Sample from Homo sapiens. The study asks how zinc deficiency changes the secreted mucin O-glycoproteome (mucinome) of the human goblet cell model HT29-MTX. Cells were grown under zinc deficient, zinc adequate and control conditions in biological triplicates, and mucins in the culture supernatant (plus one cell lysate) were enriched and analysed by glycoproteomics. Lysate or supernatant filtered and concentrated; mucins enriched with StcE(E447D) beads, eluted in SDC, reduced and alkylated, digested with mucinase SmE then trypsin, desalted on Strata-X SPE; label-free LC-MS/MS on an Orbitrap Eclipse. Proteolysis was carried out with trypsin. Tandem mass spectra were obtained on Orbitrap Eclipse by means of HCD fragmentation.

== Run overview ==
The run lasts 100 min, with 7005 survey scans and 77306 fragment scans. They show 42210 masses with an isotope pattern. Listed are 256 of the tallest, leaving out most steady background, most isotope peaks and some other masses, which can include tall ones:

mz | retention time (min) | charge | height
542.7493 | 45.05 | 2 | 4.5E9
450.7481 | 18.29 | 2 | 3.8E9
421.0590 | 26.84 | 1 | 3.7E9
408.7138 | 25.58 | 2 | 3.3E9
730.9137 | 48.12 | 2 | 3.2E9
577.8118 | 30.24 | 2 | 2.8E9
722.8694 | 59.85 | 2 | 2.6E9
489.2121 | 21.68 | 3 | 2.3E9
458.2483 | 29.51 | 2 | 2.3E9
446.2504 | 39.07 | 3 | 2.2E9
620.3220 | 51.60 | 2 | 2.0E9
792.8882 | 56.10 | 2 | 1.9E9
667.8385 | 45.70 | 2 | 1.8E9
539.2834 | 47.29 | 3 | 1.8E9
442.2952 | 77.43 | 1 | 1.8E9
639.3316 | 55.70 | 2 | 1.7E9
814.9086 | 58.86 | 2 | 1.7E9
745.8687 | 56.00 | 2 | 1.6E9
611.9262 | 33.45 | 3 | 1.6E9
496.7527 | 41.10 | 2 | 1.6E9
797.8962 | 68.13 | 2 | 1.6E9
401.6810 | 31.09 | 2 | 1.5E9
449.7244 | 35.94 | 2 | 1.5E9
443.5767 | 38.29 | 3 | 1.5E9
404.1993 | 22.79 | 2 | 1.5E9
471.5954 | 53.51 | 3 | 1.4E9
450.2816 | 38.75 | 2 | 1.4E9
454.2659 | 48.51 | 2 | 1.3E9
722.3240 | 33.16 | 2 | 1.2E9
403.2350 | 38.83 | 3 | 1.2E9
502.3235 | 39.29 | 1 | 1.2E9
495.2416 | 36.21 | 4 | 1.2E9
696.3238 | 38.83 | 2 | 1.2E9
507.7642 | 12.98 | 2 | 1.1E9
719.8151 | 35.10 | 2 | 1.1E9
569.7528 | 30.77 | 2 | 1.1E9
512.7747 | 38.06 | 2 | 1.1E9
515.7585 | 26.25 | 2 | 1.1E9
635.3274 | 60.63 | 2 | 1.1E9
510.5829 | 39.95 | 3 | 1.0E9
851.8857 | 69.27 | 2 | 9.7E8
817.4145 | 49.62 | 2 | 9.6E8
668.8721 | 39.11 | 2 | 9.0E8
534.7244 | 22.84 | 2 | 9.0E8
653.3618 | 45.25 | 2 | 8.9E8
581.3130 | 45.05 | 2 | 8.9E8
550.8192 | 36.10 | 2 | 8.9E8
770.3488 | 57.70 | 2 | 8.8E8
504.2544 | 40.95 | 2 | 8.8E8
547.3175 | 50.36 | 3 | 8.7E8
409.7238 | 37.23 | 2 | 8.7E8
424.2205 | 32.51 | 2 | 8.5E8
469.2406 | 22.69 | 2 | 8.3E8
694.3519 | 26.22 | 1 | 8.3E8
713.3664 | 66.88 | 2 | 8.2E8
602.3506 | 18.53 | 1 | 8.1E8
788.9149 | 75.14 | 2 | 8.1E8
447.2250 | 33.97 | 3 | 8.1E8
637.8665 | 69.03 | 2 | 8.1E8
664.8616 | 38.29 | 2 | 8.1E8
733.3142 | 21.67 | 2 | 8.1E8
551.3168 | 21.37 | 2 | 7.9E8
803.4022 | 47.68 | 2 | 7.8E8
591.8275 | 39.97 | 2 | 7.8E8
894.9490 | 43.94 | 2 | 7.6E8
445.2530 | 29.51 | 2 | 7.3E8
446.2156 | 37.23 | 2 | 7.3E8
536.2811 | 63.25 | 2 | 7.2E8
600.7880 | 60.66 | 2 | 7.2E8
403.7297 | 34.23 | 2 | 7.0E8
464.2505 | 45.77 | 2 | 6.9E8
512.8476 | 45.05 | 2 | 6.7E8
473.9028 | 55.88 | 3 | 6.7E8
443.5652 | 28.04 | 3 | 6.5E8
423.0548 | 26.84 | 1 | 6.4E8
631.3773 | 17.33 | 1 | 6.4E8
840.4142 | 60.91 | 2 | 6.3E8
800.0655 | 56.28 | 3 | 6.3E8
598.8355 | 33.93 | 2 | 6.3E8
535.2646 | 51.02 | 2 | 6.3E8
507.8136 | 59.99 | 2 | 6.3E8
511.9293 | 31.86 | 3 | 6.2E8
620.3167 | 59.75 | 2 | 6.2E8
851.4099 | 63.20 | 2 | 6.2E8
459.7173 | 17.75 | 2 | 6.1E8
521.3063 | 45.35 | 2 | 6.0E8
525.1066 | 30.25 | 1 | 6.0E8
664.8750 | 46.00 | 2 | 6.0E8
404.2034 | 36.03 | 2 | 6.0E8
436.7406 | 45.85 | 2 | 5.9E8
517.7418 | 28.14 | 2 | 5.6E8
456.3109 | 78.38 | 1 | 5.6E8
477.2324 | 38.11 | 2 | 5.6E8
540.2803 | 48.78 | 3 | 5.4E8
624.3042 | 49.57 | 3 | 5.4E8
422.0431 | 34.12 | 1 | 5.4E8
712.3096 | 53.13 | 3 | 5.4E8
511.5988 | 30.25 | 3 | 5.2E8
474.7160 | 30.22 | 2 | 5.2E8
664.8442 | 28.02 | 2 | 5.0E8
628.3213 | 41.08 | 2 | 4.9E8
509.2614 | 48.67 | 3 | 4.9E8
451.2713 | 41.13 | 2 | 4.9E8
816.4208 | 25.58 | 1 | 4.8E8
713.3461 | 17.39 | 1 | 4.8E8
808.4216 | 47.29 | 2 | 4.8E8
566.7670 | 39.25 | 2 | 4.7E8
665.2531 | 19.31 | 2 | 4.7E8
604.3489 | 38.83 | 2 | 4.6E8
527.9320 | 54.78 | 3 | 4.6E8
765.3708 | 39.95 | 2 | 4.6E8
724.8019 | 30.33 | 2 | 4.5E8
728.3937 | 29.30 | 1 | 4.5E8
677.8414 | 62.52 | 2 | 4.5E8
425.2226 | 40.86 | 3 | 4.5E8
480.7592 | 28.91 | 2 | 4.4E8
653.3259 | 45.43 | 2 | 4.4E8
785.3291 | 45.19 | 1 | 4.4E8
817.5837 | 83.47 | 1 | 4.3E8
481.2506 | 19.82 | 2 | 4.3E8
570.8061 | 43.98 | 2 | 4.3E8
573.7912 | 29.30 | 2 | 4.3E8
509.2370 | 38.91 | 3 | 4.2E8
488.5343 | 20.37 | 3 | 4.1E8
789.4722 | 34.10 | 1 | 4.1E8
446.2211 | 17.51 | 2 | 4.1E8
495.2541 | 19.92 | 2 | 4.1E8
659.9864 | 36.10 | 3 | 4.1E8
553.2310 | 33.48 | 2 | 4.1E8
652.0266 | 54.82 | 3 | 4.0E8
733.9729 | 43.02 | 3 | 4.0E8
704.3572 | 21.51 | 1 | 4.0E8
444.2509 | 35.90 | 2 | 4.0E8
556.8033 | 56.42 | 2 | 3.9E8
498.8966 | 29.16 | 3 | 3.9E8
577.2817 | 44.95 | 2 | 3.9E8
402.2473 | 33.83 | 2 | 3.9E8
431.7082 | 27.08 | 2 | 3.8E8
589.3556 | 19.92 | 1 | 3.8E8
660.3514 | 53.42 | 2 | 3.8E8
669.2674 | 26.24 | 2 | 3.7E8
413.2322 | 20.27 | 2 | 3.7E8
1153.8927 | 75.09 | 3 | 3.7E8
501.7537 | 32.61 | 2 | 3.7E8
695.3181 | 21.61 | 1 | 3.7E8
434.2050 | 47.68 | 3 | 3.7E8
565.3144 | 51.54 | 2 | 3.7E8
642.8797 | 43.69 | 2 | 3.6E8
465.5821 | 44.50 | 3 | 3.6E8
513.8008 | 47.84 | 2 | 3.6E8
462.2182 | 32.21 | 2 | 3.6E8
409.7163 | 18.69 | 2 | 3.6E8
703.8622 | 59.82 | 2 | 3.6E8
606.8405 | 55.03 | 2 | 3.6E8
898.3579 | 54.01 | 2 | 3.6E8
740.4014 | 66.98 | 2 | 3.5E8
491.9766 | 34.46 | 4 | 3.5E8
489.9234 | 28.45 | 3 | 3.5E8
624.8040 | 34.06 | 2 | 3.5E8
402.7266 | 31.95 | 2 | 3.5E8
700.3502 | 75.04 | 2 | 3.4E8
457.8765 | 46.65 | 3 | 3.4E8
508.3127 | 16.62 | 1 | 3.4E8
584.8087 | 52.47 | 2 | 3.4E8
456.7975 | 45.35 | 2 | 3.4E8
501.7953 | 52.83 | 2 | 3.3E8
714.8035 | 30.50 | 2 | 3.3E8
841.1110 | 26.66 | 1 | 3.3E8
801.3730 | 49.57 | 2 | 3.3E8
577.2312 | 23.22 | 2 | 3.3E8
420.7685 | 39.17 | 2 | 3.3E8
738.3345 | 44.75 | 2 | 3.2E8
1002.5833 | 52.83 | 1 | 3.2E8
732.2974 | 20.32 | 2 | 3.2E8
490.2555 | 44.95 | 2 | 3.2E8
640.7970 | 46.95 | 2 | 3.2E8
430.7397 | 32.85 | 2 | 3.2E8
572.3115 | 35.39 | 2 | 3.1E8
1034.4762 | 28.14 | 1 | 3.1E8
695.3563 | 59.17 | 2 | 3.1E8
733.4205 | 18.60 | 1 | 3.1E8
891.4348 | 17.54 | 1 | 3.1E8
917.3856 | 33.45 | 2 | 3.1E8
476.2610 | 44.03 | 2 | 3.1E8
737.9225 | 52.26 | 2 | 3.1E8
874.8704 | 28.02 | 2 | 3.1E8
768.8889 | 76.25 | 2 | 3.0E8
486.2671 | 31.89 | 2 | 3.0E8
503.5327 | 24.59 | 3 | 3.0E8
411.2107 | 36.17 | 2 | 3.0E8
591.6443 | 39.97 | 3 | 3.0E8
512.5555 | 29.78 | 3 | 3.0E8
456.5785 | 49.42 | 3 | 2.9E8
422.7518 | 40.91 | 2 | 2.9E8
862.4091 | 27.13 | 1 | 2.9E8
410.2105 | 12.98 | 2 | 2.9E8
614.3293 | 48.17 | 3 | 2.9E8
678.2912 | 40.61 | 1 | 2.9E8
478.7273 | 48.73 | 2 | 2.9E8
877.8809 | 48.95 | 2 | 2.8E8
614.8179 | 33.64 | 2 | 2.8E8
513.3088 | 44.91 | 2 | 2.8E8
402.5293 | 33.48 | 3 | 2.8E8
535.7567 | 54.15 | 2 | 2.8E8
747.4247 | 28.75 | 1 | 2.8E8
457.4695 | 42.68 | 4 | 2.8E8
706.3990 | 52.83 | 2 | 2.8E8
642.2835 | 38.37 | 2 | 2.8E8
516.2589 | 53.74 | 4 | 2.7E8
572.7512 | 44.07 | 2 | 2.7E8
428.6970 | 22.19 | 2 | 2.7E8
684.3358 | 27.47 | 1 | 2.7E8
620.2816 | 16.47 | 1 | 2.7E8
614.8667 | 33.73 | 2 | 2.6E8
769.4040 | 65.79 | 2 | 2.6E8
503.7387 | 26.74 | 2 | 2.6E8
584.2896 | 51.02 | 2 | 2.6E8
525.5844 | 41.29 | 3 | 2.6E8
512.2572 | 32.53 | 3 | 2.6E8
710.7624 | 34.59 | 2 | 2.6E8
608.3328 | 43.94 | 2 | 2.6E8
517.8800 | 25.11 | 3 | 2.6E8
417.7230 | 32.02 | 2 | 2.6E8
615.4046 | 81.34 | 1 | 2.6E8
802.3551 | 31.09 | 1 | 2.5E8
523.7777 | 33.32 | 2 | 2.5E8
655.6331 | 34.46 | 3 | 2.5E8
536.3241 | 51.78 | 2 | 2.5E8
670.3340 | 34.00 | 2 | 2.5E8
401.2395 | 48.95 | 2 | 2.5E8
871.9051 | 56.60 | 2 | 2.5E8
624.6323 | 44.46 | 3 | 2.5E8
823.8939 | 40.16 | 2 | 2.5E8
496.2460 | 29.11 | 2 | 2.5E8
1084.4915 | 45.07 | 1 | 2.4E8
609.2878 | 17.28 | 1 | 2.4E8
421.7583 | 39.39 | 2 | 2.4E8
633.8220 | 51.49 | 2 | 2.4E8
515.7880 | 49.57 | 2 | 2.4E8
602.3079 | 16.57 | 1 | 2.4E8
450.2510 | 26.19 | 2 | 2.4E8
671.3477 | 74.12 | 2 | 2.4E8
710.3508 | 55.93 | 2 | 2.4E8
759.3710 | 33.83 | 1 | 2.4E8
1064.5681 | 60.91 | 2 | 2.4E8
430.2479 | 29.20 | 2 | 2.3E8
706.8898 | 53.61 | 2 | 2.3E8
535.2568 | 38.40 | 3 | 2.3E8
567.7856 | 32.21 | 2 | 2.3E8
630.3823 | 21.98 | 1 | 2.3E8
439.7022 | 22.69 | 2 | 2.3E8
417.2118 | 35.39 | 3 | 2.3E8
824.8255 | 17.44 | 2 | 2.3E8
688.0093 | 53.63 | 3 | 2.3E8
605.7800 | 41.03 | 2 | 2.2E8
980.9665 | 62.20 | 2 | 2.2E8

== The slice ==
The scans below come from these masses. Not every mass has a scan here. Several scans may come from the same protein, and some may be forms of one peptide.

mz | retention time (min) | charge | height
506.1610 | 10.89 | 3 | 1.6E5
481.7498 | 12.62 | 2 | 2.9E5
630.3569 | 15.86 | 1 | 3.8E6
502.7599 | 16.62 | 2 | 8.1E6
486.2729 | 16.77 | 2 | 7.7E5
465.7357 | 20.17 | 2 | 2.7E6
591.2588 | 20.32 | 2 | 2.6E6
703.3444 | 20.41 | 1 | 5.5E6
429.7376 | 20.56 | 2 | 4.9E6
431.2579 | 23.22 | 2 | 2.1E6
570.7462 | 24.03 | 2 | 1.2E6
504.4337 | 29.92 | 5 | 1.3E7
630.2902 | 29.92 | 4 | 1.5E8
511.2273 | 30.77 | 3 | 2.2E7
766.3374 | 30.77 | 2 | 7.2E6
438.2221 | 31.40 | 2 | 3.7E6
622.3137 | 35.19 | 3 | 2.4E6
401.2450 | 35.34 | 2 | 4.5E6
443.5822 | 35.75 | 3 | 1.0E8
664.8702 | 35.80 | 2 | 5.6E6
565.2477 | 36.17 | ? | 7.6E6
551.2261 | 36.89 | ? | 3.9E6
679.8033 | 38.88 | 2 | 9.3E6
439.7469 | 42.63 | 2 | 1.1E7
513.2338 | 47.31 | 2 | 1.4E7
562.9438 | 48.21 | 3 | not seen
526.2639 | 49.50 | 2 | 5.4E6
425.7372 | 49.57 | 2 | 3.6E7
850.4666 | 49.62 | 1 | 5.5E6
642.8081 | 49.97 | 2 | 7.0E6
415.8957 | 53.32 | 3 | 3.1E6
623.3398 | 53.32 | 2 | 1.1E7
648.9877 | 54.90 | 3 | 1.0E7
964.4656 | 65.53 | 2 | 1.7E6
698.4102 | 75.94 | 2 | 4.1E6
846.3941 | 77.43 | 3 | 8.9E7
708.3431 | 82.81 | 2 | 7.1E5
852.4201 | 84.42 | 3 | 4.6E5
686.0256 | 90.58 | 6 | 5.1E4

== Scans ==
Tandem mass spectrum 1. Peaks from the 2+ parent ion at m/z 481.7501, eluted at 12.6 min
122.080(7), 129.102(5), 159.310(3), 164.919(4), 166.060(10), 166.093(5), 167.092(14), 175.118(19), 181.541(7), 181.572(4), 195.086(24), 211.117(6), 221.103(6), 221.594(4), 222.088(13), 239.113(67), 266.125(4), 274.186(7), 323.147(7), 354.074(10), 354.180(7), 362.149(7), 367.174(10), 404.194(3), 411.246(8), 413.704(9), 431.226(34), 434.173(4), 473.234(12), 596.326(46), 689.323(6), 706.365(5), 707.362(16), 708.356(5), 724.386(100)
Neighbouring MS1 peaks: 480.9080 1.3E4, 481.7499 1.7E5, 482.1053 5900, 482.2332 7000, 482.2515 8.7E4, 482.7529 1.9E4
Putative IDs:
1. THQGQHVR - confident
Peak assignments:
- 175.118: y_1
- 211.117: a_2
- 221.103: b_2-H2O
- 239.113: b_2
- 266.125: HQ internal
- 274.186: y_2
- 323.147: HQG internal
- 354.180: y_6-NH3^2+
- 367.174: b_3
- 411.246: y_3
- 431.226: y_7^2+
- 473.234: precursor-NH3^2+
- 596.326: y_5
- 689.323: b_6
- 707.362: y_6-NH3
- 724.386: y_6

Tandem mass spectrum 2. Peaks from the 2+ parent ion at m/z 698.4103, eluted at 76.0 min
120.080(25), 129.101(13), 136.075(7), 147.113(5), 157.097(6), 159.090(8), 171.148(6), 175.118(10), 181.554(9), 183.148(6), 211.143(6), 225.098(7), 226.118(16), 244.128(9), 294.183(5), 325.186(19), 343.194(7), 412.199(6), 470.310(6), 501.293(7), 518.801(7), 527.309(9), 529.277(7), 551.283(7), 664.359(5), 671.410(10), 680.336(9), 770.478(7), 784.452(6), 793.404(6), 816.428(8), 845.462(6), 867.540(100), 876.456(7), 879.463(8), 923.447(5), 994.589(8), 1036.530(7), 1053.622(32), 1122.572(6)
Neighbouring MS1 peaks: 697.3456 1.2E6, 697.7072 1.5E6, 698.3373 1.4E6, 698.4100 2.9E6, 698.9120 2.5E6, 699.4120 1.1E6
Putative IDs:
1. GVSVWPVGLVGGLR - confident
Peak assignments:
- 129.101: a_2
- 157.097: b_2
- 159.090: immonium W
- 175.118: y_1
- 226.118: b_3-H2O
- 244.128: b_3
- 325.186: b_4-H2O
- 343.194: b_4
- 518.801: y_10-NH3^2+
- 527.309: y_10^2+
- 529.277: b_5
- 671.410: y_7
- 770.478: y_8
- 867.540: y_9
- 994.589: b_10
- 1053.622: y_10

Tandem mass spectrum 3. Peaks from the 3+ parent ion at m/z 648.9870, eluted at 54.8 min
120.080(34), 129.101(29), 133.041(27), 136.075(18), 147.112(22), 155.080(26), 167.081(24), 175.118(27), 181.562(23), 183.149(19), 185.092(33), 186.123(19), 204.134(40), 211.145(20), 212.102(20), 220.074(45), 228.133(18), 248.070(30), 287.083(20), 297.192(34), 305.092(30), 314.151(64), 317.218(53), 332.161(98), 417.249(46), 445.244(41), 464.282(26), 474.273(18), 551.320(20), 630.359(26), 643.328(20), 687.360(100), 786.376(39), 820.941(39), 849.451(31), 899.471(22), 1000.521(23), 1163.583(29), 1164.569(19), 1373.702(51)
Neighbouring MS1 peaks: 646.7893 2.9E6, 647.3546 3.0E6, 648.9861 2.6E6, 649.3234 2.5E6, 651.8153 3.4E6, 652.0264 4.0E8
Putative IDs:
1. C[Carbamidomethyl]SGPGLPLYTLHSSVNDK - probable
Peak assignments:
- 129.101: y_1-H2O
- 133.041: a_1
- 136.075: immonium Y
- 147.112: y_1
- 220.074: a_2
- 248.070: b_2
- 287.083: b_3-H2O
- 305.092: b_3
- 643.328: precursor-NH3^3+
- 687.360: y_12^2+
- 786.376: y_7
- 820.941: y_15^2+
- 849.451: y_16^2+
- 899.471: y_8
- 1000.521: y_9
- 1163.583: y_10
- 1373.702: y_12

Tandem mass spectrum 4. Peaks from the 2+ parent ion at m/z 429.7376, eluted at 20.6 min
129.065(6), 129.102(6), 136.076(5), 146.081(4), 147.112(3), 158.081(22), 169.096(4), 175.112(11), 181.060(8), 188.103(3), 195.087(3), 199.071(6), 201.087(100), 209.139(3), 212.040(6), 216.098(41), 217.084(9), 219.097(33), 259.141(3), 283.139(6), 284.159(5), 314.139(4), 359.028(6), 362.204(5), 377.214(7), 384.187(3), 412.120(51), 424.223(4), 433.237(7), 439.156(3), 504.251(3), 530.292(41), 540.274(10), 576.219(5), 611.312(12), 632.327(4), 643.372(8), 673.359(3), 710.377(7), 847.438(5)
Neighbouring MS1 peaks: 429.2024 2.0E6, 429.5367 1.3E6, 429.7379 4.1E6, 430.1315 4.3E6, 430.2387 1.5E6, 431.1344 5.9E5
Putative IDs:
1. TNIPANTK - confident
Peak assignments:
- 129.102: y_1-H2O
- 147.112: y_1
- 188.103: a_2
- 199.071: b_2-NH3
- 216.098: b_2
- 283.139: PAN internal
- 362.204: y_3
- 384.187: PANT internal
- 433.237: y_4
- 530.292: y_5
- 611.312: b_6
- 643.372: y_6
Probably mixed in: DEGHHVAYTTR (3+, m/z 429.20): y_3 377.214, b_4 439.156, y_4 540.274, y_6 710.377, y_7 847.438

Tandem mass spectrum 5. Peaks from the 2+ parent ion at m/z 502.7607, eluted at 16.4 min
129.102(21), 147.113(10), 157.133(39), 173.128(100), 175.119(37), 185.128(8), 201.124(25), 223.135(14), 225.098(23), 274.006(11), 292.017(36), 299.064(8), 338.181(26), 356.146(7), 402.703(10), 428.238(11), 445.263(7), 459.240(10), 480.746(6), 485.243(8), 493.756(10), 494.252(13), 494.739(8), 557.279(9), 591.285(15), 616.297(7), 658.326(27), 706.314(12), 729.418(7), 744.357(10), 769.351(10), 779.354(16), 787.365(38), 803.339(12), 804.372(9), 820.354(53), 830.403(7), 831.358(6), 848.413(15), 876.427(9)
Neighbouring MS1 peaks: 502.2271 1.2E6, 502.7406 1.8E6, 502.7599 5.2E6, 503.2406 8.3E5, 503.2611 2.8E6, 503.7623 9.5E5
Putative IDs:
1. SLETENRR - probable
Peak assignments:
- 173.128: a_2
- 175.119: y_1
- 201.124: b_2
- 338.181: y_5^2+
- 402.703: y_6^2+
- 428.238: y_3-NH3
- 445.263: y_3
- 459.240: y_7^2+
- 493.756: precursor-H2O^2+
- 494.252: precursor-NH3^2+
- 557.279: y_4-NH3
- 658.326: y_5-NH3
- 787.365: y_6-NH3
- 830.403: b_7

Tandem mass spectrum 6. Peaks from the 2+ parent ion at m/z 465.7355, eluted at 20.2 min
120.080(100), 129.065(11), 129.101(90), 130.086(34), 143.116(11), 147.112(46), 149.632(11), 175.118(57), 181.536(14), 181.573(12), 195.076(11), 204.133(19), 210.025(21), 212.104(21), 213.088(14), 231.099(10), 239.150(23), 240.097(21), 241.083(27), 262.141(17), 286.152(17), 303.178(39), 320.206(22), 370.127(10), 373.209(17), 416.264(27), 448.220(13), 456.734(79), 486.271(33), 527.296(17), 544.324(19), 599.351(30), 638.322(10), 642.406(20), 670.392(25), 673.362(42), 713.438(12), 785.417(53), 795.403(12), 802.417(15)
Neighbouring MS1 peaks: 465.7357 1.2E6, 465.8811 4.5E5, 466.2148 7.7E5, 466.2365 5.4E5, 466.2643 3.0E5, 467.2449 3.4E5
Putative IDs:
1. QEEQLQR - confident
Peak assignments:
- 175.118: y_1
- 240.097: b_2-H2O
- 241.083: b_2-NH3
- 286.152: y_2-NH3
- 303.178: y_2
- 370.127: b_3-NH3
- 416.264: y_3
- 456.734: precursor-H2O^2+
- 527.296: y_4-NH3
- 544.324: y_4
- 673.362: y_5
- 802.417: y_6

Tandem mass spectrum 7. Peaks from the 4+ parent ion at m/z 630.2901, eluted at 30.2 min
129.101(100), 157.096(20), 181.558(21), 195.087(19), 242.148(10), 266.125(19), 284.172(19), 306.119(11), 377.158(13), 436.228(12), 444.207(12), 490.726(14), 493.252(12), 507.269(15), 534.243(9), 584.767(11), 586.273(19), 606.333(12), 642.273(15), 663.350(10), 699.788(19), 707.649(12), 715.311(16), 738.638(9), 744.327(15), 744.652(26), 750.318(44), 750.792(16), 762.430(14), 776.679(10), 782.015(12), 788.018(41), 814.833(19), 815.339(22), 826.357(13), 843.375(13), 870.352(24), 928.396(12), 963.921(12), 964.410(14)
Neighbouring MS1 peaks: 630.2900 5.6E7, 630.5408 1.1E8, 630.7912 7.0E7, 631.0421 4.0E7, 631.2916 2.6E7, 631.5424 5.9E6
Putative IDs:
1. GVLQGHAVQETDDTSHQEAAC[Carbamidomethyl]HK - confident
Peak assignments:
- 129.101: a_2
- 157.096: b_2
- 195.087: GH internal
- 242.148: LQ internal
- 266.125: HQ internal
- 284.172: y_2
- 436.228: LQGH internal
- 444.207: y_3
- 490.726: y_8^2+
- 534.243: y_9^2+
- 584.767: y_10^2+
- 586.273: y_5
- 642.273: y_11^2+
- 663.350: b_7
- 699.788: y_12^2+
- 707.649: y_19^3+
- 715.311: y_6
- 750.318: y_13^2+
- 762.430: b_8
- 788.018: y_21^3+
- 814.833: y_14^2+
- 815.339: y_14^2+ isotope
- 826.357: y_7-NH3
- 843.375: y_7
- 870.352: y_15-NH3^2+
- 928.396: y_16^2+
- 963.921: y_17^2+

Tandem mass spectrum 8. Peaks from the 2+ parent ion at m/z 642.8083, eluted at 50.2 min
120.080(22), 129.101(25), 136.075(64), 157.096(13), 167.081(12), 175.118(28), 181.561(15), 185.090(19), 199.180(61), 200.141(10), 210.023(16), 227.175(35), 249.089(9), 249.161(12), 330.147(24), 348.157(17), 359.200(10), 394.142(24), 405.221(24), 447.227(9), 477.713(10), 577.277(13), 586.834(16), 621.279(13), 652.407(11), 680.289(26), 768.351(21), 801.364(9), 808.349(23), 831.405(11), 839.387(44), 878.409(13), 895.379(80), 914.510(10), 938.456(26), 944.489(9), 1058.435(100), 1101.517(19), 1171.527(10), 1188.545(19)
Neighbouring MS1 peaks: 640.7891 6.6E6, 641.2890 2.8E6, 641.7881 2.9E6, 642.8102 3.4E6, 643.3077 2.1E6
Putative IDs:
1. ILYSQCGDVMR - confident
Peak assignments:
- 136.075: immonium Y
- 175.118: y_1
- 199.180: a_2
- 227.175: b_2
- 405.221: y_3
- 577.277: y_5
- 680.289: y_6
- 808.349: y_7
- 895.379: y_8
- 1058.435: y_9
- 1171.527: y_10

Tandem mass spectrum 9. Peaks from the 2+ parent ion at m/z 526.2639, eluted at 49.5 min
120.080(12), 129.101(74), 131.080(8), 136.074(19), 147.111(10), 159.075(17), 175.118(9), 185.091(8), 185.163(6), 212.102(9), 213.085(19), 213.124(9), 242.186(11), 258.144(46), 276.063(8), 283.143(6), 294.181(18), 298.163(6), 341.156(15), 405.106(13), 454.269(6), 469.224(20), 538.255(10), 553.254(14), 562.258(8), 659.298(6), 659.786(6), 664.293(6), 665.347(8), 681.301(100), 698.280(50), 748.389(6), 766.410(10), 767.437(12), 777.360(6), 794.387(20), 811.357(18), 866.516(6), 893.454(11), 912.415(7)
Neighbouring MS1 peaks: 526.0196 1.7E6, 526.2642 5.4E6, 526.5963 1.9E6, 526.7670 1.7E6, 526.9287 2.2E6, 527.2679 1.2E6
Putative IDs:
1. SAVIPDYMR - confident
Peak assignments:
- 131.080: a_2
- 136.074: immonium Y
- 159.075: b_2
- 175.118: y_1
- 185.091: PD-CO internal
- 213.085: PD internal
- 258.144: b_3
- 341.156: y_5^2+
- 469.224: y_3
- 681.301: y_5
- 777.360: y_6-NH3
- 794.387: y_6
- 893.454: y_7

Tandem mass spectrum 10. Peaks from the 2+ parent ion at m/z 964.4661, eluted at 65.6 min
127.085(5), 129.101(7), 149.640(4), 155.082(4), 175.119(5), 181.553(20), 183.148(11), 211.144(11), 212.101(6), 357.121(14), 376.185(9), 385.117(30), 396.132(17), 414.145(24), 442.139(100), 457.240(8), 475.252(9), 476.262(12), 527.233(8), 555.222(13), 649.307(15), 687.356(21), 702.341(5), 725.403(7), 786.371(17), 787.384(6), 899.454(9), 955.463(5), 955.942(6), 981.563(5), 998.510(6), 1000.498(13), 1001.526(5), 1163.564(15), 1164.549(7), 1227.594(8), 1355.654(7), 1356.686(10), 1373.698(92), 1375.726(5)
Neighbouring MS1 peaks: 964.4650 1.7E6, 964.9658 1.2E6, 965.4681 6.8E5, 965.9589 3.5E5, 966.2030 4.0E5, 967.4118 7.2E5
Against scan 3, this peptide measures about 17.02 Da lighter. The peaks in common include scan 3's y_7, y_8, y_9, y_10, y_12 and y_12^2+.
Putative IDs:
1. C[Pyro-carbamidomethyl]SGPGLPLYTLHSSVNDK - likely
Peak assignments:
- 127.085: GP-CO internal
- 129.101: y_1-H2O
- 155.082: GP internal
- 183.148: LP-CO internal
- 211.144: LP internal
- 212.101: GPG internal
- 357.121: a_4
- 376.185: y_3
- 385.117: b_4
- 414.145: a_5
- 442.139: b_5
- 457.240: y_4-H2O
- 475.252: y_4
- 555.222: b_6
- 649.307: y_6
- 687.356: y_12^2+
- 786.371: y_7
- 899.454: y_8
- 955.463: precursor-H2O^2+
- 955.942: precursor-NH3^2+
- 1000.498: y_9
- 1163.564: y_10
- 1356.686: y_12-NH3
- 1373.698: y_12

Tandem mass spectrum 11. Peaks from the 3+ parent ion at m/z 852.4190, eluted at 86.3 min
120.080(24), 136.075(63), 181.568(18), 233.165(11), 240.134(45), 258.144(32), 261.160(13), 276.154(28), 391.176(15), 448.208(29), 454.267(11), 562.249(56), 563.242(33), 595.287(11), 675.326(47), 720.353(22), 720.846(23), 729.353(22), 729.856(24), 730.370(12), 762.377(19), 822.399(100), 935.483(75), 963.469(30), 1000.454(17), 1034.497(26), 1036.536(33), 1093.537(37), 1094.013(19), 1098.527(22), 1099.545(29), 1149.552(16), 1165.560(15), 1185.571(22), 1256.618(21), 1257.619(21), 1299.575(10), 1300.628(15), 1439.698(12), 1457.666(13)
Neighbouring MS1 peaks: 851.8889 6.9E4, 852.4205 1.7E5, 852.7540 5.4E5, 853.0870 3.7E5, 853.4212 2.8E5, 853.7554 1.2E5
Putative IDs: no peptide assigned

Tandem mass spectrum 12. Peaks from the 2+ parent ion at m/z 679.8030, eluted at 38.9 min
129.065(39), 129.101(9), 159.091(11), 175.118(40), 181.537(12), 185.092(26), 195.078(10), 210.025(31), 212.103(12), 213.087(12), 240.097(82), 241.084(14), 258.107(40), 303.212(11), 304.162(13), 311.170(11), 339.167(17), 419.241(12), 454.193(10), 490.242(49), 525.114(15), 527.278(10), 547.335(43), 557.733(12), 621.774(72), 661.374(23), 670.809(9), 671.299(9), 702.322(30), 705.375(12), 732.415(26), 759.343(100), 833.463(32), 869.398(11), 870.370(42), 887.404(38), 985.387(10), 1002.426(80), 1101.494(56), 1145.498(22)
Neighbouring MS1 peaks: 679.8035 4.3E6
Putative IDs:
1. EQVDQGPDWER - confident
Peak assignments:
- 159.091: immonium W
- 175.118: y_1
- 185.092: PD-CO internal
- 213.087: PD internal
- 240.097: b_2-H2O
- 241.084: b_2-NH3
- 258.107: b_2
- 304.162: y_2
- 339.167: b_3-H2O
- 454.193: b_4-H2O
- 490.242: y_3
- 670.809: precursor-H2O^2+
- 671.299: precursor-NH3^2+
- 702.322: y_5
- 759.343: y_6
- 869.398: y_7-H2O
- 870.370: y_7-NH3
- 887.404: y_7
- 985.387: y_8-NH3
- 1002.426: y_8
- 1101.494: y_9

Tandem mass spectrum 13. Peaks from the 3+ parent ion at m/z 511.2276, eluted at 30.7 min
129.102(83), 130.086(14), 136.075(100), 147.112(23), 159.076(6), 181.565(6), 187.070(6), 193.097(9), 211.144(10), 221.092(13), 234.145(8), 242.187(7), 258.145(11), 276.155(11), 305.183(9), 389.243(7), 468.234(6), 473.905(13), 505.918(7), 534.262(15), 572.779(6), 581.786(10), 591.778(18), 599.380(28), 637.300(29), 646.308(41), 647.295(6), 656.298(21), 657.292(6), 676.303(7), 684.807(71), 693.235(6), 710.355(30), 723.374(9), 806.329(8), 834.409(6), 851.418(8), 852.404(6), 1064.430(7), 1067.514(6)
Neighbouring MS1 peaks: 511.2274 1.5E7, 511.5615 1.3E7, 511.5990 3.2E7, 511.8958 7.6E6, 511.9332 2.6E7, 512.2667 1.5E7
Putative IDs:
1. YGEDSEQFRDASK - confident
Peak assignments:
- 129.102: y_1-H2O
- 130.086: y_1-NH3
- 136.075: immonium Y
- 147.112: y_1
- 159.076: AS internal
- 187.070: GE internal
- 193.097: a_2
- 221.092: b_2
- 234.145: y_2
- 305.183: y_3
- 534.262: y_9^2+
- 591.778: y_10^2+
- 647.295: y_11-H2O^2+
- 656.298: y_11^2+
- 676.303: y_12-NH3^2+
- 684.807: y_12^2+
- 723.374: y_6
- 834.409: y_7-NH3
- 1067.514: y_9

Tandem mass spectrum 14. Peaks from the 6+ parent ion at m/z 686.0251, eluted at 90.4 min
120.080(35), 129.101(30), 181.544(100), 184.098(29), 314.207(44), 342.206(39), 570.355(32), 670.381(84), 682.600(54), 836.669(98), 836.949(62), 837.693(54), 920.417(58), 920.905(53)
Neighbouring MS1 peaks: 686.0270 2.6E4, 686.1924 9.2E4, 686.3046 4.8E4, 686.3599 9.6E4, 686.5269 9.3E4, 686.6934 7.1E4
Putative IDs: not identified

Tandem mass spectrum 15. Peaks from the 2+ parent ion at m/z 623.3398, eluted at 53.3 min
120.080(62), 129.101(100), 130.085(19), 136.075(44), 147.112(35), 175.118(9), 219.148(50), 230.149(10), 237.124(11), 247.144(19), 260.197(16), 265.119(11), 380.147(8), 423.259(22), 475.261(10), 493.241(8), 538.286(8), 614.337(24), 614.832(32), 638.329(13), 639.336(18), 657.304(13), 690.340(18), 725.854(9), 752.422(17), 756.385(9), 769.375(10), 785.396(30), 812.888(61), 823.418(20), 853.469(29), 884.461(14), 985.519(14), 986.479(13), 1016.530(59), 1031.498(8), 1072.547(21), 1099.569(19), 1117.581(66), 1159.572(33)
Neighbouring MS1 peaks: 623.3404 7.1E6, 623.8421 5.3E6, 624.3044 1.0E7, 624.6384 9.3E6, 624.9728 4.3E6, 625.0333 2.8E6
Putative IDs:
1. KTYTLTDYLK - confident
Peak assignments:
- 129.101: y_1-H2O
- 130.085: y_1-NH3
- 136.075: immonium Y
- 147.112: y_1
- 230.149: b_2
- 237.124: TY-CO internal
- 260.197: y_2
- 265.119: TY internal
- 380.147: TDY internal
- 423.259: y_3
- 538.286: y_4
- 614.337: precursor-H2O^2+
- 614.832: precursor-NH3^2+
- 639.336: y_5
- 752.422: y_6
- 823.418: b_7
- 853.469: y_7
- 986.479: b_8
- 1016.530: y_8
- 1099.569: b_9
- 1117.581: y_9

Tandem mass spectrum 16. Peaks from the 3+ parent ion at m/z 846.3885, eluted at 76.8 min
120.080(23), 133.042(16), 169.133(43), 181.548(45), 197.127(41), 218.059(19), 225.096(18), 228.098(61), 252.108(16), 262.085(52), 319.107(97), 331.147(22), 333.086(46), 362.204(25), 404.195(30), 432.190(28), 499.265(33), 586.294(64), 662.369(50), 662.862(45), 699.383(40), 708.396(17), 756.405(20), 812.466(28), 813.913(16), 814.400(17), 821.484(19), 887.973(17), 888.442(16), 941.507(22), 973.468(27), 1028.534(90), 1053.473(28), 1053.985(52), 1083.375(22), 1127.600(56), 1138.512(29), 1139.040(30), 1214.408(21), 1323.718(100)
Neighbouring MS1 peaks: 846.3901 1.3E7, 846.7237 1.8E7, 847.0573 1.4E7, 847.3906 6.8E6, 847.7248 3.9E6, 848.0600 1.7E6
Putative IDs: unassigned
Part of the spectrum fits: TC[Carbamidomethyl]GLC[Carbamidomethyl]GDFNGMPVVSELLSHNTK (3+, m/z 846.06): b_2 262.085, b_3 319.107, y_3 362.204, b_4 432.190, y_4 499.265, y_5 586.294, y_6 699.383, y_7 812.466, y_8 941.507, y_9 1028.534, y_10 1127.600

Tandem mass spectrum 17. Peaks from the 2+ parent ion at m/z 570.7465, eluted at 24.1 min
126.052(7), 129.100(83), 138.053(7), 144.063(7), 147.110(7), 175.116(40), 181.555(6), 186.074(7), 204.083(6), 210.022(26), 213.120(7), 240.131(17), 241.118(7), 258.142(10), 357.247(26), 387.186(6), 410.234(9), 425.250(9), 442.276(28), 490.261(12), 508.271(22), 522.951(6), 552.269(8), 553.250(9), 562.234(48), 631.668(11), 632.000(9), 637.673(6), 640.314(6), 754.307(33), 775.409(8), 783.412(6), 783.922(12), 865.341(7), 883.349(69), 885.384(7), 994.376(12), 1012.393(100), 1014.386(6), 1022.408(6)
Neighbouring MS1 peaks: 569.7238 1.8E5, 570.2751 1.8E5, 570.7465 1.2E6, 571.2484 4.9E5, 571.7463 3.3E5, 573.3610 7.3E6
Putative IDs:
1. KM[Oxidation]ESDFEQ[Ammonia-loss]K - probable
Peak assignments:
- 147.110: y_1
- 240.131: y_2-H2O
- 241.118: y_2-NH3
- 258.142: y_2
- 387.186: y_3
- 562.234: precursor-NH3^2+
- 754.307: b_6
- 865.341: y_7
- 883.349: b_7
- 994.376: b_8
- 1012.393: y_8

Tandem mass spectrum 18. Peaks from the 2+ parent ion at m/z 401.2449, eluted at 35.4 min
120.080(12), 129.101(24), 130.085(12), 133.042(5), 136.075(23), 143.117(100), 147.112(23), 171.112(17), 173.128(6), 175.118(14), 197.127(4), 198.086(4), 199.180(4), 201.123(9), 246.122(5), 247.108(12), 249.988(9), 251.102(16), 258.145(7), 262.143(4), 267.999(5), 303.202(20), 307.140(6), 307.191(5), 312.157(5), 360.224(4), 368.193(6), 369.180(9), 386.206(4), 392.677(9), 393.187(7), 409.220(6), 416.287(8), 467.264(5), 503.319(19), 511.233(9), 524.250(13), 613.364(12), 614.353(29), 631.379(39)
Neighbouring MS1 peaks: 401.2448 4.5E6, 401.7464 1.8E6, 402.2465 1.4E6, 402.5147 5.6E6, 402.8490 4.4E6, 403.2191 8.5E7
Putative IDs:
1. GIQSLGVK - confident
Peak assignments:
- 129.101: y_1-H2O
- 130.085: y_1-NH3
- 143.117: a_2
- 147.112: y_1
- 171.112: b_2
- 173.128: SL-CO internal
- 201.123: SL internal
- 258.145: SLG internal
- 303.202: y_3
- 307.191: y_6-H2O^2+
- 368.193: b_4-H2O
- 369.180: b_4-NH3
- 386.206: b_4
- 416.287: y_4
- 503.319: y_5
- 613.364: y_6-H2O
- 614.353: y_6-NH3
- 631.379: y_6

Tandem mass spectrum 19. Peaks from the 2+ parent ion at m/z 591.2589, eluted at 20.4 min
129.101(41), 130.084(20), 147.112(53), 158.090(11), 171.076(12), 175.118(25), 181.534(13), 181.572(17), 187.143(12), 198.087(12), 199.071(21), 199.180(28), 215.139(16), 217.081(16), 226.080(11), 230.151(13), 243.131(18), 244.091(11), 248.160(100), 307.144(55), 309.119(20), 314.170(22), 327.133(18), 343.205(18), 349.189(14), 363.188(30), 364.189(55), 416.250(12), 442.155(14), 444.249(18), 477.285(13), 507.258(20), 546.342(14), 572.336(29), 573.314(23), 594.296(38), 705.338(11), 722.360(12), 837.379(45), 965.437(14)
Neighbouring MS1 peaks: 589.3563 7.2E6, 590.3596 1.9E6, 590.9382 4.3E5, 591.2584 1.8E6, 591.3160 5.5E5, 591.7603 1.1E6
Putative IDs:
1. ESQDQSSLC[Carbamidomethyl]K - confident
Peak assignments:
- 129.101: y_1-H2O
- 130.084: y_1-NH3
- 147.112: y_1
- 199.071: b_2-H2O
- 217.081: b_2
- 307.144: y_2
- 327.133: b_3-H2O
- 442.155: b_4-H2O
- 507.258: y_4
- 594.296: y_5
- 722.360: y_6
- 837.379: y_7
- 965.437: y_8

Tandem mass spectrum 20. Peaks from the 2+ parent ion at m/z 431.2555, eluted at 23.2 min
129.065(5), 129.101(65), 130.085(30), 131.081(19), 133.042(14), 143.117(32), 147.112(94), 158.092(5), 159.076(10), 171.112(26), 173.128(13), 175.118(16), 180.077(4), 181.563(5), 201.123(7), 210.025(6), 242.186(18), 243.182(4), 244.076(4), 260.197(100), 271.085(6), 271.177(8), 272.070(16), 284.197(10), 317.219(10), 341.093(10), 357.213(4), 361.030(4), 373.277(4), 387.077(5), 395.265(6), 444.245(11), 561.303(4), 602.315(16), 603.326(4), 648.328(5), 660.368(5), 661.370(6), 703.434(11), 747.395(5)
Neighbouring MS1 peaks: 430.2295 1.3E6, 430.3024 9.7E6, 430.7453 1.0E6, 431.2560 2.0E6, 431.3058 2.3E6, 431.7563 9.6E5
Putative IDs:
1. SASIKDIK - probable
Peak assignments:
- 129.101: y_1-H2O
- 130.085: y_1-NH3
- 131.081: a_2
- 147.112: y_1
- 159.076: b_2
- 173.128: SI-CO internal
- 201.123: SI internal
- 242.186: y_2-H2O
- 260.197: y_2
- 357.213: y_3-H2O
- 444.245: SIKD internal
- 602.315: b_6
- 703.434: y_6

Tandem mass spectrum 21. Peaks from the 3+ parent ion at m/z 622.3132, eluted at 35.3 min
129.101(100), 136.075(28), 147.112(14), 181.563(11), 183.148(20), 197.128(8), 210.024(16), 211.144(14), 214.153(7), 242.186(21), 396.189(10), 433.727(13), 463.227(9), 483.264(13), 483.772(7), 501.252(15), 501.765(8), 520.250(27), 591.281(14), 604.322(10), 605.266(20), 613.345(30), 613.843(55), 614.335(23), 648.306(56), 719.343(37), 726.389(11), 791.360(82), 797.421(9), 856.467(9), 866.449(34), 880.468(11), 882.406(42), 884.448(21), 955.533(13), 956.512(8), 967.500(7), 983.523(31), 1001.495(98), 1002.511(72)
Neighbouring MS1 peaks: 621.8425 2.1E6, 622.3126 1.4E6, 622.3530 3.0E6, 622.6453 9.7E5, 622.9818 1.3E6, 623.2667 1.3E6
Putative IDs:
1. GARPVSSAASVYAGAGGSGSR - probable
Peak assignments:
- 136.075: immonium Y
- 433.727: b_10-H2O^2+
- 463.227: y_5
- 483.264: b_11-H2O^2+
- 520.250: y_6
- 591.281: y_7
- 648.306: y_8
- 719.343: y_9
- 726.389: b_8
- 797.421: b_9
- 856.467: a_10
- 866.449: b_10-H2O
- 882.406: y_10
- 884.448: b_10
- 955.533: a_11
- 983.523: b_11

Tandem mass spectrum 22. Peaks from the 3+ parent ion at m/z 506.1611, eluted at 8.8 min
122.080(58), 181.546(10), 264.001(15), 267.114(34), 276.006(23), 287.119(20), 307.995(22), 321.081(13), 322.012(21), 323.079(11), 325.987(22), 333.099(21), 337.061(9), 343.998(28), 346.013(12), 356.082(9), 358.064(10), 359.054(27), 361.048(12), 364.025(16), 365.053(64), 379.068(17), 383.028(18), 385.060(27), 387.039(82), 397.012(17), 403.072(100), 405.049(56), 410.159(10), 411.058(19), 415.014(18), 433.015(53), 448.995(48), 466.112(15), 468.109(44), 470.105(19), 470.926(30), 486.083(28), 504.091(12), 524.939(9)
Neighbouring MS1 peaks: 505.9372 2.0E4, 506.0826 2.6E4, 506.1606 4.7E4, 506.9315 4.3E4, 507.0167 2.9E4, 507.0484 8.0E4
Putative IDs: not identified

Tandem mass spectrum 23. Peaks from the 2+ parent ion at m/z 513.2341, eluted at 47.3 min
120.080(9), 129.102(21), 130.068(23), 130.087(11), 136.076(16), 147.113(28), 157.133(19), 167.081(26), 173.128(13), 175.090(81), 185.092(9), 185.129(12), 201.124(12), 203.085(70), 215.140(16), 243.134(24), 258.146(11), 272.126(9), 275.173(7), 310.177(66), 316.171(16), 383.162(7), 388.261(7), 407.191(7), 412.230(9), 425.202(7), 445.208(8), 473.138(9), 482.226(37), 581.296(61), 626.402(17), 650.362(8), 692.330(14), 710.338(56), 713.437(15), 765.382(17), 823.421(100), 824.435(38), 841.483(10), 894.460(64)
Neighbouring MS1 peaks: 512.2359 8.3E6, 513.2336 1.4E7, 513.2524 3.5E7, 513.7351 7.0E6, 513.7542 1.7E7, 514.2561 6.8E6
Putative IDs:
1. EMDDFLQK - probable
Peak assignments:
- 120.080: immonium F
- 129.102: y_1-H2O
- 130.087: y_1-NH3
- 147.113: y_1
- 258.146: y_2-NH3
- 275.173: y_2
- 388.261: y_3
- 473.138: b_4-H2O
- 650.362: y_5
- 765.382: y_6
Probably mixed in: MALEVGDYK (2+, m/z 513.25): b_2 203.085, y_2 310.177, b_3 316.171, y_3 425.202, y_4 482.226, y_5 581.296, y_6 710.338, y_7 823.421, y_8 894.460

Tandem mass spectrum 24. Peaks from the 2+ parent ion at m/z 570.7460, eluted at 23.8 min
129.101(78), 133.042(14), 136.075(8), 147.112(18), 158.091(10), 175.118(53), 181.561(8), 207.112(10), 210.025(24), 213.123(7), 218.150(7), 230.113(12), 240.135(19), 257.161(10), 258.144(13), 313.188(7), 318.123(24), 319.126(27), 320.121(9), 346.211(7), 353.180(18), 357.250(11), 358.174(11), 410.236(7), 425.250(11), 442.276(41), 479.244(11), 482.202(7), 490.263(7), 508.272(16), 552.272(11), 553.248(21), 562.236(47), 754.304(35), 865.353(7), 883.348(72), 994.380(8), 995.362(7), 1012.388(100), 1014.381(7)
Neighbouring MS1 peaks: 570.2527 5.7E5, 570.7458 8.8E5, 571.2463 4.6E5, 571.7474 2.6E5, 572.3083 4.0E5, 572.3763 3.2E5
The same precursor as scan 17 and at about the same time. Recurring here: that scan's b_6, b_7, b_8, y_1, y_2, y_7 and y_8.
Putative IDs:
1. KM[Oxidation]ESDFEQ[Ammonia-loss]K - probable
Peak assignments:
- 129.101: y_1-H2O
- 147.112: y_1
- 240.135: y_2-H2O
- 258.144: y_2
- 562.236: precursor-NH3^2+
- 754.304: b_6
- 865.353: y_7
- 883.348: b_7
- 994.380: b_8
- 995.362: y_8-NH3
- 1012.388: y_8

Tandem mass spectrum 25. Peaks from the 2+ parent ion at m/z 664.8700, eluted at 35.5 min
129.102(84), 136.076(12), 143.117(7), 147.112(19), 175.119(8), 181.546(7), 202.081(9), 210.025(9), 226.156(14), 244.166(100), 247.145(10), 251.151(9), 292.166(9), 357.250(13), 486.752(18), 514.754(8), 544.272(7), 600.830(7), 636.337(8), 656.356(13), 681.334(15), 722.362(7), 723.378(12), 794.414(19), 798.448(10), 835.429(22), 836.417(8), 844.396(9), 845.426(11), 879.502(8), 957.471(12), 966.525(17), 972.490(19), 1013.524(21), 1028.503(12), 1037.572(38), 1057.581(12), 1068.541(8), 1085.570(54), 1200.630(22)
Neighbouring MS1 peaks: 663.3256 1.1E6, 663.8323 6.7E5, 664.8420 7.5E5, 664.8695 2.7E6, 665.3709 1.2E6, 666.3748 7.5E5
Putative IDs:
1. KYASSANLHLPK - confident
Peak assignments:
- 129.102: y_1-H2O
- 136.076: immonium Y
- 147.112: y_1
- 226.156: y_2-H2O
- 244.166: y_2
- 251.151: LH internal
- 292.166: b_2
- 357.250: y_3
- 486.752: b_9^2+
- 600.830: y_11^2+
- 656.356: precursor-NH3^2+
- 835.429: b_8
- 879.502: y_8
- 966.525: y_9
- 972.490: b_9
- 1037.572: y_10
- 1057.581: a_10
- 1068.541: b_10-NH3
- 1085.570: b_10
- 1200.630: y_11

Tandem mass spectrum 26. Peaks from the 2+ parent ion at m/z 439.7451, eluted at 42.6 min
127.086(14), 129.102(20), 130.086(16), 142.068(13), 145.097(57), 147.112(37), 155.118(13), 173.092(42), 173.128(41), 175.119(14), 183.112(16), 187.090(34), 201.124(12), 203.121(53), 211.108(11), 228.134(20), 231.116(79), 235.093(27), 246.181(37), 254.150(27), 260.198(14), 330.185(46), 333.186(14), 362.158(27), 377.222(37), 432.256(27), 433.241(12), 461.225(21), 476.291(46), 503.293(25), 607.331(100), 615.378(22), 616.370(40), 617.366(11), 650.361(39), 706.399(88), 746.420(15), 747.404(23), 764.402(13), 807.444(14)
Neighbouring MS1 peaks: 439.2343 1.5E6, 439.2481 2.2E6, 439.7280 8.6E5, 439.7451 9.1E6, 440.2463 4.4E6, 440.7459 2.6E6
Putative IDs:
1. ATVMVMVK - confident
Peak assignments:
- 129.102: y_1-H2O
- 130.086: y_1-NH3
- 145.097: a_2
- 147.112: y_1
- 173.092: b_2
- 173.128: TV-CO internal
- 183.112: TV-H2O internal
- 201.124: TV internal
- 203.121: VM-CO internal
- 231.116: VM internal
- 246.181: y_2
- 254.150: b_3-H2O
- 330.185: VMV internal
- 362.158: MVM internal
- 377.222: y_3
- 461.225: VMVM internal
- 476.291: y_4
- 607.331: y_5
- 706.399: y_6
- 807.444: y_7
Probably mixed in: LNFAVASR (2+, m/z 439.25): y_1 175.119, b_2 228.134, y_3 333.186, y_4 432.256, y_5 503.293, y_6 650.361, y_7 764.402

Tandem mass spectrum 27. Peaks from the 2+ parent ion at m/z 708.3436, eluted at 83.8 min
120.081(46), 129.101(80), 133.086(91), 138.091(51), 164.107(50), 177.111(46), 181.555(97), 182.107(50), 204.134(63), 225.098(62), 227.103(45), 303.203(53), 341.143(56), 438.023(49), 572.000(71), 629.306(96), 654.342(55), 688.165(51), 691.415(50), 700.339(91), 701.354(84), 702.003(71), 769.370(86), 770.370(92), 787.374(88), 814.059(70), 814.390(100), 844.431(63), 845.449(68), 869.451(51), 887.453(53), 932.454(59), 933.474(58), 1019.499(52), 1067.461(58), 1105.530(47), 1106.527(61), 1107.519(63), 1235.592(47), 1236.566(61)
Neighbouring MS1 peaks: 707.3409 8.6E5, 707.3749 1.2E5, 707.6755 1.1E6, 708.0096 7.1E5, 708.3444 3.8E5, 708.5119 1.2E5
Putative IDs: no peptide assigned
Part of the spectrum fits: HTFSGVASVESSSGEAFHVGK (3+, m/z 707.34): y_2 204.134, y_3 303.203, b_6 629.306, b_7 700.339, b_8 787.374, y_8 844.431, y_11 1105.530

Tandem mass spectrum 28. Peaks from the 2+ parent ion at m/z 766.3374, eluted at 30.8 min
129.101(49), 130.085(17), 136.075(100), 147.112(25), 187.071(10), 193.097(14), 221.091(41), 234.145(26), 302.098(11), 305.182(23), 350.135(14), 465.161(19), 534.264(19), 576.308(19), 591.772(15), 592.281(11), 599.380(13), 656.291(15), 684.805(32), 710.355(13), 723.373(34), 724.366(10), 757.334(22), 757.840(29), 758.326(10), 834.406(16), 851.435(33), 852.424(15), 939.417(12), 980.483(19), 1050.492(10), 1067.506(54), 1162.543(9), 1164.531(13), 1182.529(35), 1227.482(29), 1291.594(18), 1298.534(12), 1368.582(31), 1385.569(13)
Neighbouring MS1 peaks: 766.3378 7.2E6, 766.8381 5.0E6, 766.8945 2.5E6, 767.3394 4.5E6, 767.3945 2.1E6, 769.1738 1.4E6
Same neutral mass as scan 13, in a different charge state and at about the same time. Recurring here: that scan's y_2, y_3, y_6, y_9, y_9^2+, y_10^2+, y_11^2+ and y_12^2+.
Putative IDs:
1. YGEDSEQFRDASK - confident
Peak assignments:
- 129.101: y_1-H2O
- 130.085: y_1-NH3
- 136.075: immonium Y
- 147.112: y_1
- 187.071: GE internal
- 193.097: a_2
- 221.091: b_2
- 234.145: y_2
- 302.098: GED internal
- 305.182: y_3
- 350.135: b_3
- 465.161: b_4
- 534.264: y_9^2+
- 576.308: y_5
- 591.772: y_10^2+
- 656.291: y_11^2+
- 684.805: y_12^2+
- 723.373: y_6
- 757.334: precursor-H2O^2+
- 757.840: precursor-H2O^2+ isotope
- 834.406: y_7-NH3
- 851.435: y_7
- 980.483: y_8
- 1050.492: y_9-NH3
- 1067.506: y_9
- 1164.531: y_10-H2O
- 1182.529: y_10
- 1227.482: b_10
- 1298.534: b_11
- 1368.582: y_12
- 1385.569: b_12

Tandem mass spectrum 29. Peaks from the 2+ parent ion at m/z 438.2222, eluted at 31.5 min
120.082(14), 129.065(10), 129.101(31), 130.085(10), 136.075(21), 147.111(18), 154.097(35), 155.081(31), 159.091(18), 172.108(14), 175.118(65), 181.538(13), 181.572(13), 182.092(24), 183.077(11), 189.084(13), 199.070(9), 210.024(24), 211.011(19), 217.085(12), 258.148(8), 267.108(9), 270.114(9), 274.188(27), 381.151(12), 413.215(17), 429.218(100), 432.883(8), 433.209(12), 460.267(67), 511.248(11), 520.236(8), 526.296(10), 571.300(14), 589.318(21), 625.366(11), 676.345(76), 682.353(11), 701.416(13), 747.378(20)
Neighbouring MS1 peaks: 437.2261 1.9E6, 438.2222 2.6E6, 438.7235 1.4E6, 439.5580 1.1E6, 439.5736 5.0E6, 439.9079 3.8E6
Putative IDs:
1. QASEWVR - confident
Peak assignments:
- 159.091: immonium W
- 172.108: a_2
- 175.118: y_1
- 182.092: b_2-H2O
- 183.077: b_2-NH3
- 270.114: b_3-NH3
- 274.188: y_2
- 429.218: precursor-H2O^2+
- 460.267: y_3
- 571.300: y_4-H2O
- 589.318: y_4
- 676.345: y_5
- 747.378: y_6

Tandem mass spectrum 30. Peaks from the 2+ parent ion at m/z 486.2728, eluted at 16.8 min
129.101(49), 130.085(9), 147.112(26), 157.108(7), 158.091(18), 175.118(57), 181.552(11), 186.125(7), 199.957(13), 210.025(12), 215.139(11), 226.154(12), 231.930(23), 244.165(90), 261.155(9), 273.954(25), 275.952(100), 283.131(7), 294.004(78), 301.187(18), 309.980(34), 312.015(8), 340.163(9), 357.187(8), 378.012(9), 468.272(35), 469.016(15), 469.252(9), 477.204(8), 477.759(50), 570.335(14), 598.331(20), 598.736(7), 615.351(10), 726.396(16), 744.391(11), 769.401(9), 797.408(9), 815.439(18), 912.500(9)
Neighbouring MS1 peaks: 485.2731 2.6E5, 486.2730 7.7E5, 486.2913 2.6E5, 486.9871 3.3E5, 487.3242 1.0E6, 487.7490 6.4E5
Putative IDs:
1. RAEQIQAR - confident
Peak assignments:
- 157.108: y_1-H2O
- 158.091: y_1-NH3
- 175.118: y_1
- 340.163: b_3-NH3
- 357.187: b_3
- 477.759: precursor-NH3^2+
- 570.335: a_5
- 598.331: b_5
- 615.351: y_5
- 726.396: b_6
- 744.391: y_6
- 815.439: y_7

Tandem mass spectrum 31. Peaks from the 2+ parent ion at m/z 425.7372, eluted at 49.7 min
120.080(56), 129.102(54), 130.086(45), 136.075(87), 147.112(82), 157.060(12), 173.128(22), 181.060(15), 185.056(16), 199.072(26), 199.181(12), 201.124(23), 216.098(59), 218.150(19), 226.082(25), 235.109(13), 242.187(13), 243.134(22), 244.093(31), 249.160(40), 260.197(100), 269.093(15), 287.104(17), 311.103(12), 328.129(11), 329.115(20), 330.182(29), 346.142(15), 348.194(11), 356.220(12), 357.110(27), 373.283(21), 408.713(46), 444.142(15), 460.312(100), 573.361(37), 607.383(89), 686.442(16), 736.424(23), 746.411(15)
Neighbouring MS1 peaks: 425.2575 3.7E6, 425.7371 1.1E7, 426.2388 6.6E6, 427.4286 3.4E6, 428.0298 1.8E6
Putative IDs:
1. NEFSILK - confident
Peak assignments:
- 120.080: immonium F
- 129.102: y_1-H2O
- 130.086: y_1-NH3
- 147.112: y_1
- 173.128: SI-CO internal
- 201.124: SI internal
- 216.098: a_2
- 226.082: b_2-H2O
- 235.109: FS internal
- 242.187: y_2-H2O
- 244.093: b_2
- 260.197: y_2
- 330.182: FSI-H2O internal
- 348.194: FSI internal
- 373.283: y_3
- 460.312: y_4
- 607.383: y_5
- 736.424: y_6

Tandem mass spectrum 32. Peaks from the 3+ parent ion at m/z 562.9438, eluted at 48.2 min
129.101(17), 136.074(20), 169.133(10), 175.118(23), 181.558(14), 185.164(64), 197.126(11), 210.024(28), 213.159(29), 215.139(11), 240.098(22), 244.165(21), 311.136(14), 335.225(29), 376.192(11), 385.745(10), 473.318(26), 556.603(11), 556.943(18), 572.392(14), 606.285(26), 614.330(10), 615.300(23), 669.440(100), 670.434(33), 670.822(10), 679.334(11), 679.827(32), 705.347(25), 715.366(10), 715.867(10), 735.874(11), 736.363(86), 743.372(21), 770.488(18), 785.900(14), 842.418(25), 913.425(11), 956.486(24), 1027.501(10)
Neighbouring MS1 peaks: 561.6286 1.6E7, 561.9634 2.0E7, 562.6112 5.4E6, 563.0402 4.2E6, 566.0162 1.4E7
Putative IDs:
1. KSNQERSNEC[Carbamidomethyl]LPPK - probable
Peak assignments:
- 129.101: y_1-H2O
- 244.165: y_2
- 556.943: precursor-H2O^3+
- 606.285: y_10-H2O^2+
- 614.330: y_5
- 615.300: y_10^2+
- 670.822: y_11-NH3^2+
- 679.334: y_11^2+
- 736.363: y_12^2+
- 743.372: b_6

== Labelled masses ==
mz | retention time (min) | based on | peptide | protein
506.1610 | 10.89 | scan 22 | not assigned | -
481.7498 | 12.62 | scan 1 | THQGQHVR | BMP4
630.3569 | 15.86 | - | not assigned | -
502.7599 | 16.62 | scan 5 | SLETENRR | KRT18 (or a close relative)
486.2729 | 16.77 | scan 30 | RAEQIQAR | DERA
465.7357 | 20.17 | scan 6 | QEEQLQR | B3GAT3
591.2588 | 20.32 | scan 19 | ESQDQSSLC[Carbamidomethyl]K | SELENOP
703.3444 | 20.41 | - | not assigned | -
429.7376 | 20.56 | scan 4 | TNIPANTK | NEO1
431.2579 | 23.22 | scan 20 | SASIKDIK | DNAJB11
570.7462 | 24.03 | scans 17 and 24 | KM[Oxidation]ESDFEQ[Ammonia-loss]K | DIAPH1
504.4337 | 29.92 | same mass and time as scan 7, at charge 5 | GVLQGHAVQETDDTSHQEAAC[Carbamidomethyl]HK | SERPINA1 of Bos taurus, a contaminant
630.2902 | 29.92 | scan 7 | GVLQGHAVQETDDTSHQEAAC[Carbamidomethyl]HK | SERPINA1 of Bos taurus, a contaminant
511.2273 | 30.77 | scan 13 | YGEDSEQFRDASK | ATP6AP2
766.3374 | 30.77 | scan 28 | YGEDSEQFRDASK | ATP6AP2
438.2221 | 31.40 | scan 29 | QASEWVR | PARP4
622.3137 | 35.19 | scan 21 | GARPVSSAASVYAGAGGSGSR | KRT18 (or a close relative)
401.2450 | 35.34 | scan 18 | GIQSLGVK | PARP4
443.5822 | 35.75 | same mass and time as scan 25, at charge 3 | KYASSANLHLPK | SERPINA1 of Bos taurus, a contaminant
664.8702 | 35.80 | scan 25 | KYASSANLHLPK | SERPINA1 of Bos taurus, a contaminant
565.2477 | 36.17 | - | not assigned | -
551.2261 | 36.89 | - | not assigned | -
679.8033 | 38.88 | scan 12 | EQVDQGPDWER | BMP4
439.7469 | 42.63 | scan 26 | ATVMVMVK | ATP6AP2
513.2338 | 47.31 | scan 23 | EMDDFLQK | PMM2
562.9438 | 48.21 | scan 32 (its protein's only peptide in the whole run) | KSNQERSNEC[Carbamidomethyl]LPPK | ATXN1 (rests on one peptide)
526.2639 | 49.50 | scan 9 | SAVIPDYMR | BMP4
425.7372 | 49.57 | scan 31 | NEFSILK | ATP6AP2
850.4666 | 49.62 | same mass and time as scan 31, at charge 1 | NEFSILK | ATP6AP2
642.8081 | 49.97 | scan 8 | ILYSQCGDVMR | MYL6 (or a close relative)
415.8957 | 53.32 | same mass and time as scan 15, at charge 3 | KTYTLTDYLK | DPP4
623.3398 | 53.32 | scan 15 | KTYTLTDYLK | DPP4
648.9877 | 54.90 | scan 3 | C[Carbamidomethyl]SGPGLPLYTLHSSVNDK | DPP4
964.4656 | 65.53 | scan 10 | C[Pyro-carbamidomethyl]SGPGLPLYTLHSSVNDK (uncertain) | DPP4, if the peptide is right
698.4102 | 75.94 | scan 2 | GVSVWPVGLVGGLR | B3GAT3
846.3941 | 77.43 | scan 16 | not assigned | -
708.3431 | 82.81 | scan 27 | not assigned | -
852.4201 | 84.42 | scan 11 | not assigned | -
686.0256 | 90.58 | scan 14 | not assigned | -

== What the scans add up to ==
- Scans 1, 9 and 12: 3 peptides of Bone morphogenetic protein 4 (BMP4, P12644). These scans cover residues 76-84, 163-173 and 246-253 of its 408 residues.
- Scans 2 and 6: 2 peptides of Galactosylgalactosylxylosylprotein 3-beta-glucuronosyltransferase 3 (B3GAT3, O94766). These scans cover residues 212-225 and 318-324 of its 335 residues.
- Scans 3 and 15: 2 peptides of Dipeptidyl peptidase 4 (DPP4, P27487). These scans cover residues 41-50 and 472-489 of its 766 residues. Scan 10 may belong here too.
- Scans 5 and 21: 2 peptides of Keratin, type I cytoskeletal 18 (KRT18, P05783). These scans cover residues 25-45 and 100-107 of its 430 residues.
- Scans 7 and 25: 2 peptides of Alpha-1-antiproteinase (SERPINA1, P34955, Bos taurus), a common contaminant. These scans cover residues 25-47 and 301-312 of its 416 residues.
- Scans 13, 26, 28 and 31: 3 peptides of Renin receptor (ATP6AP2, O75787). These scans cover residues 17-23, 74-81 and 226-238 of its 350 residues.
- Scans 18 and 29: 2 peptides of Protein mono-ADP-ribosyltransferase PARP4 (PARP4, Q9UKK3). These scans cover residues 1611-1618 and 1671-1677 of its 1724 residues.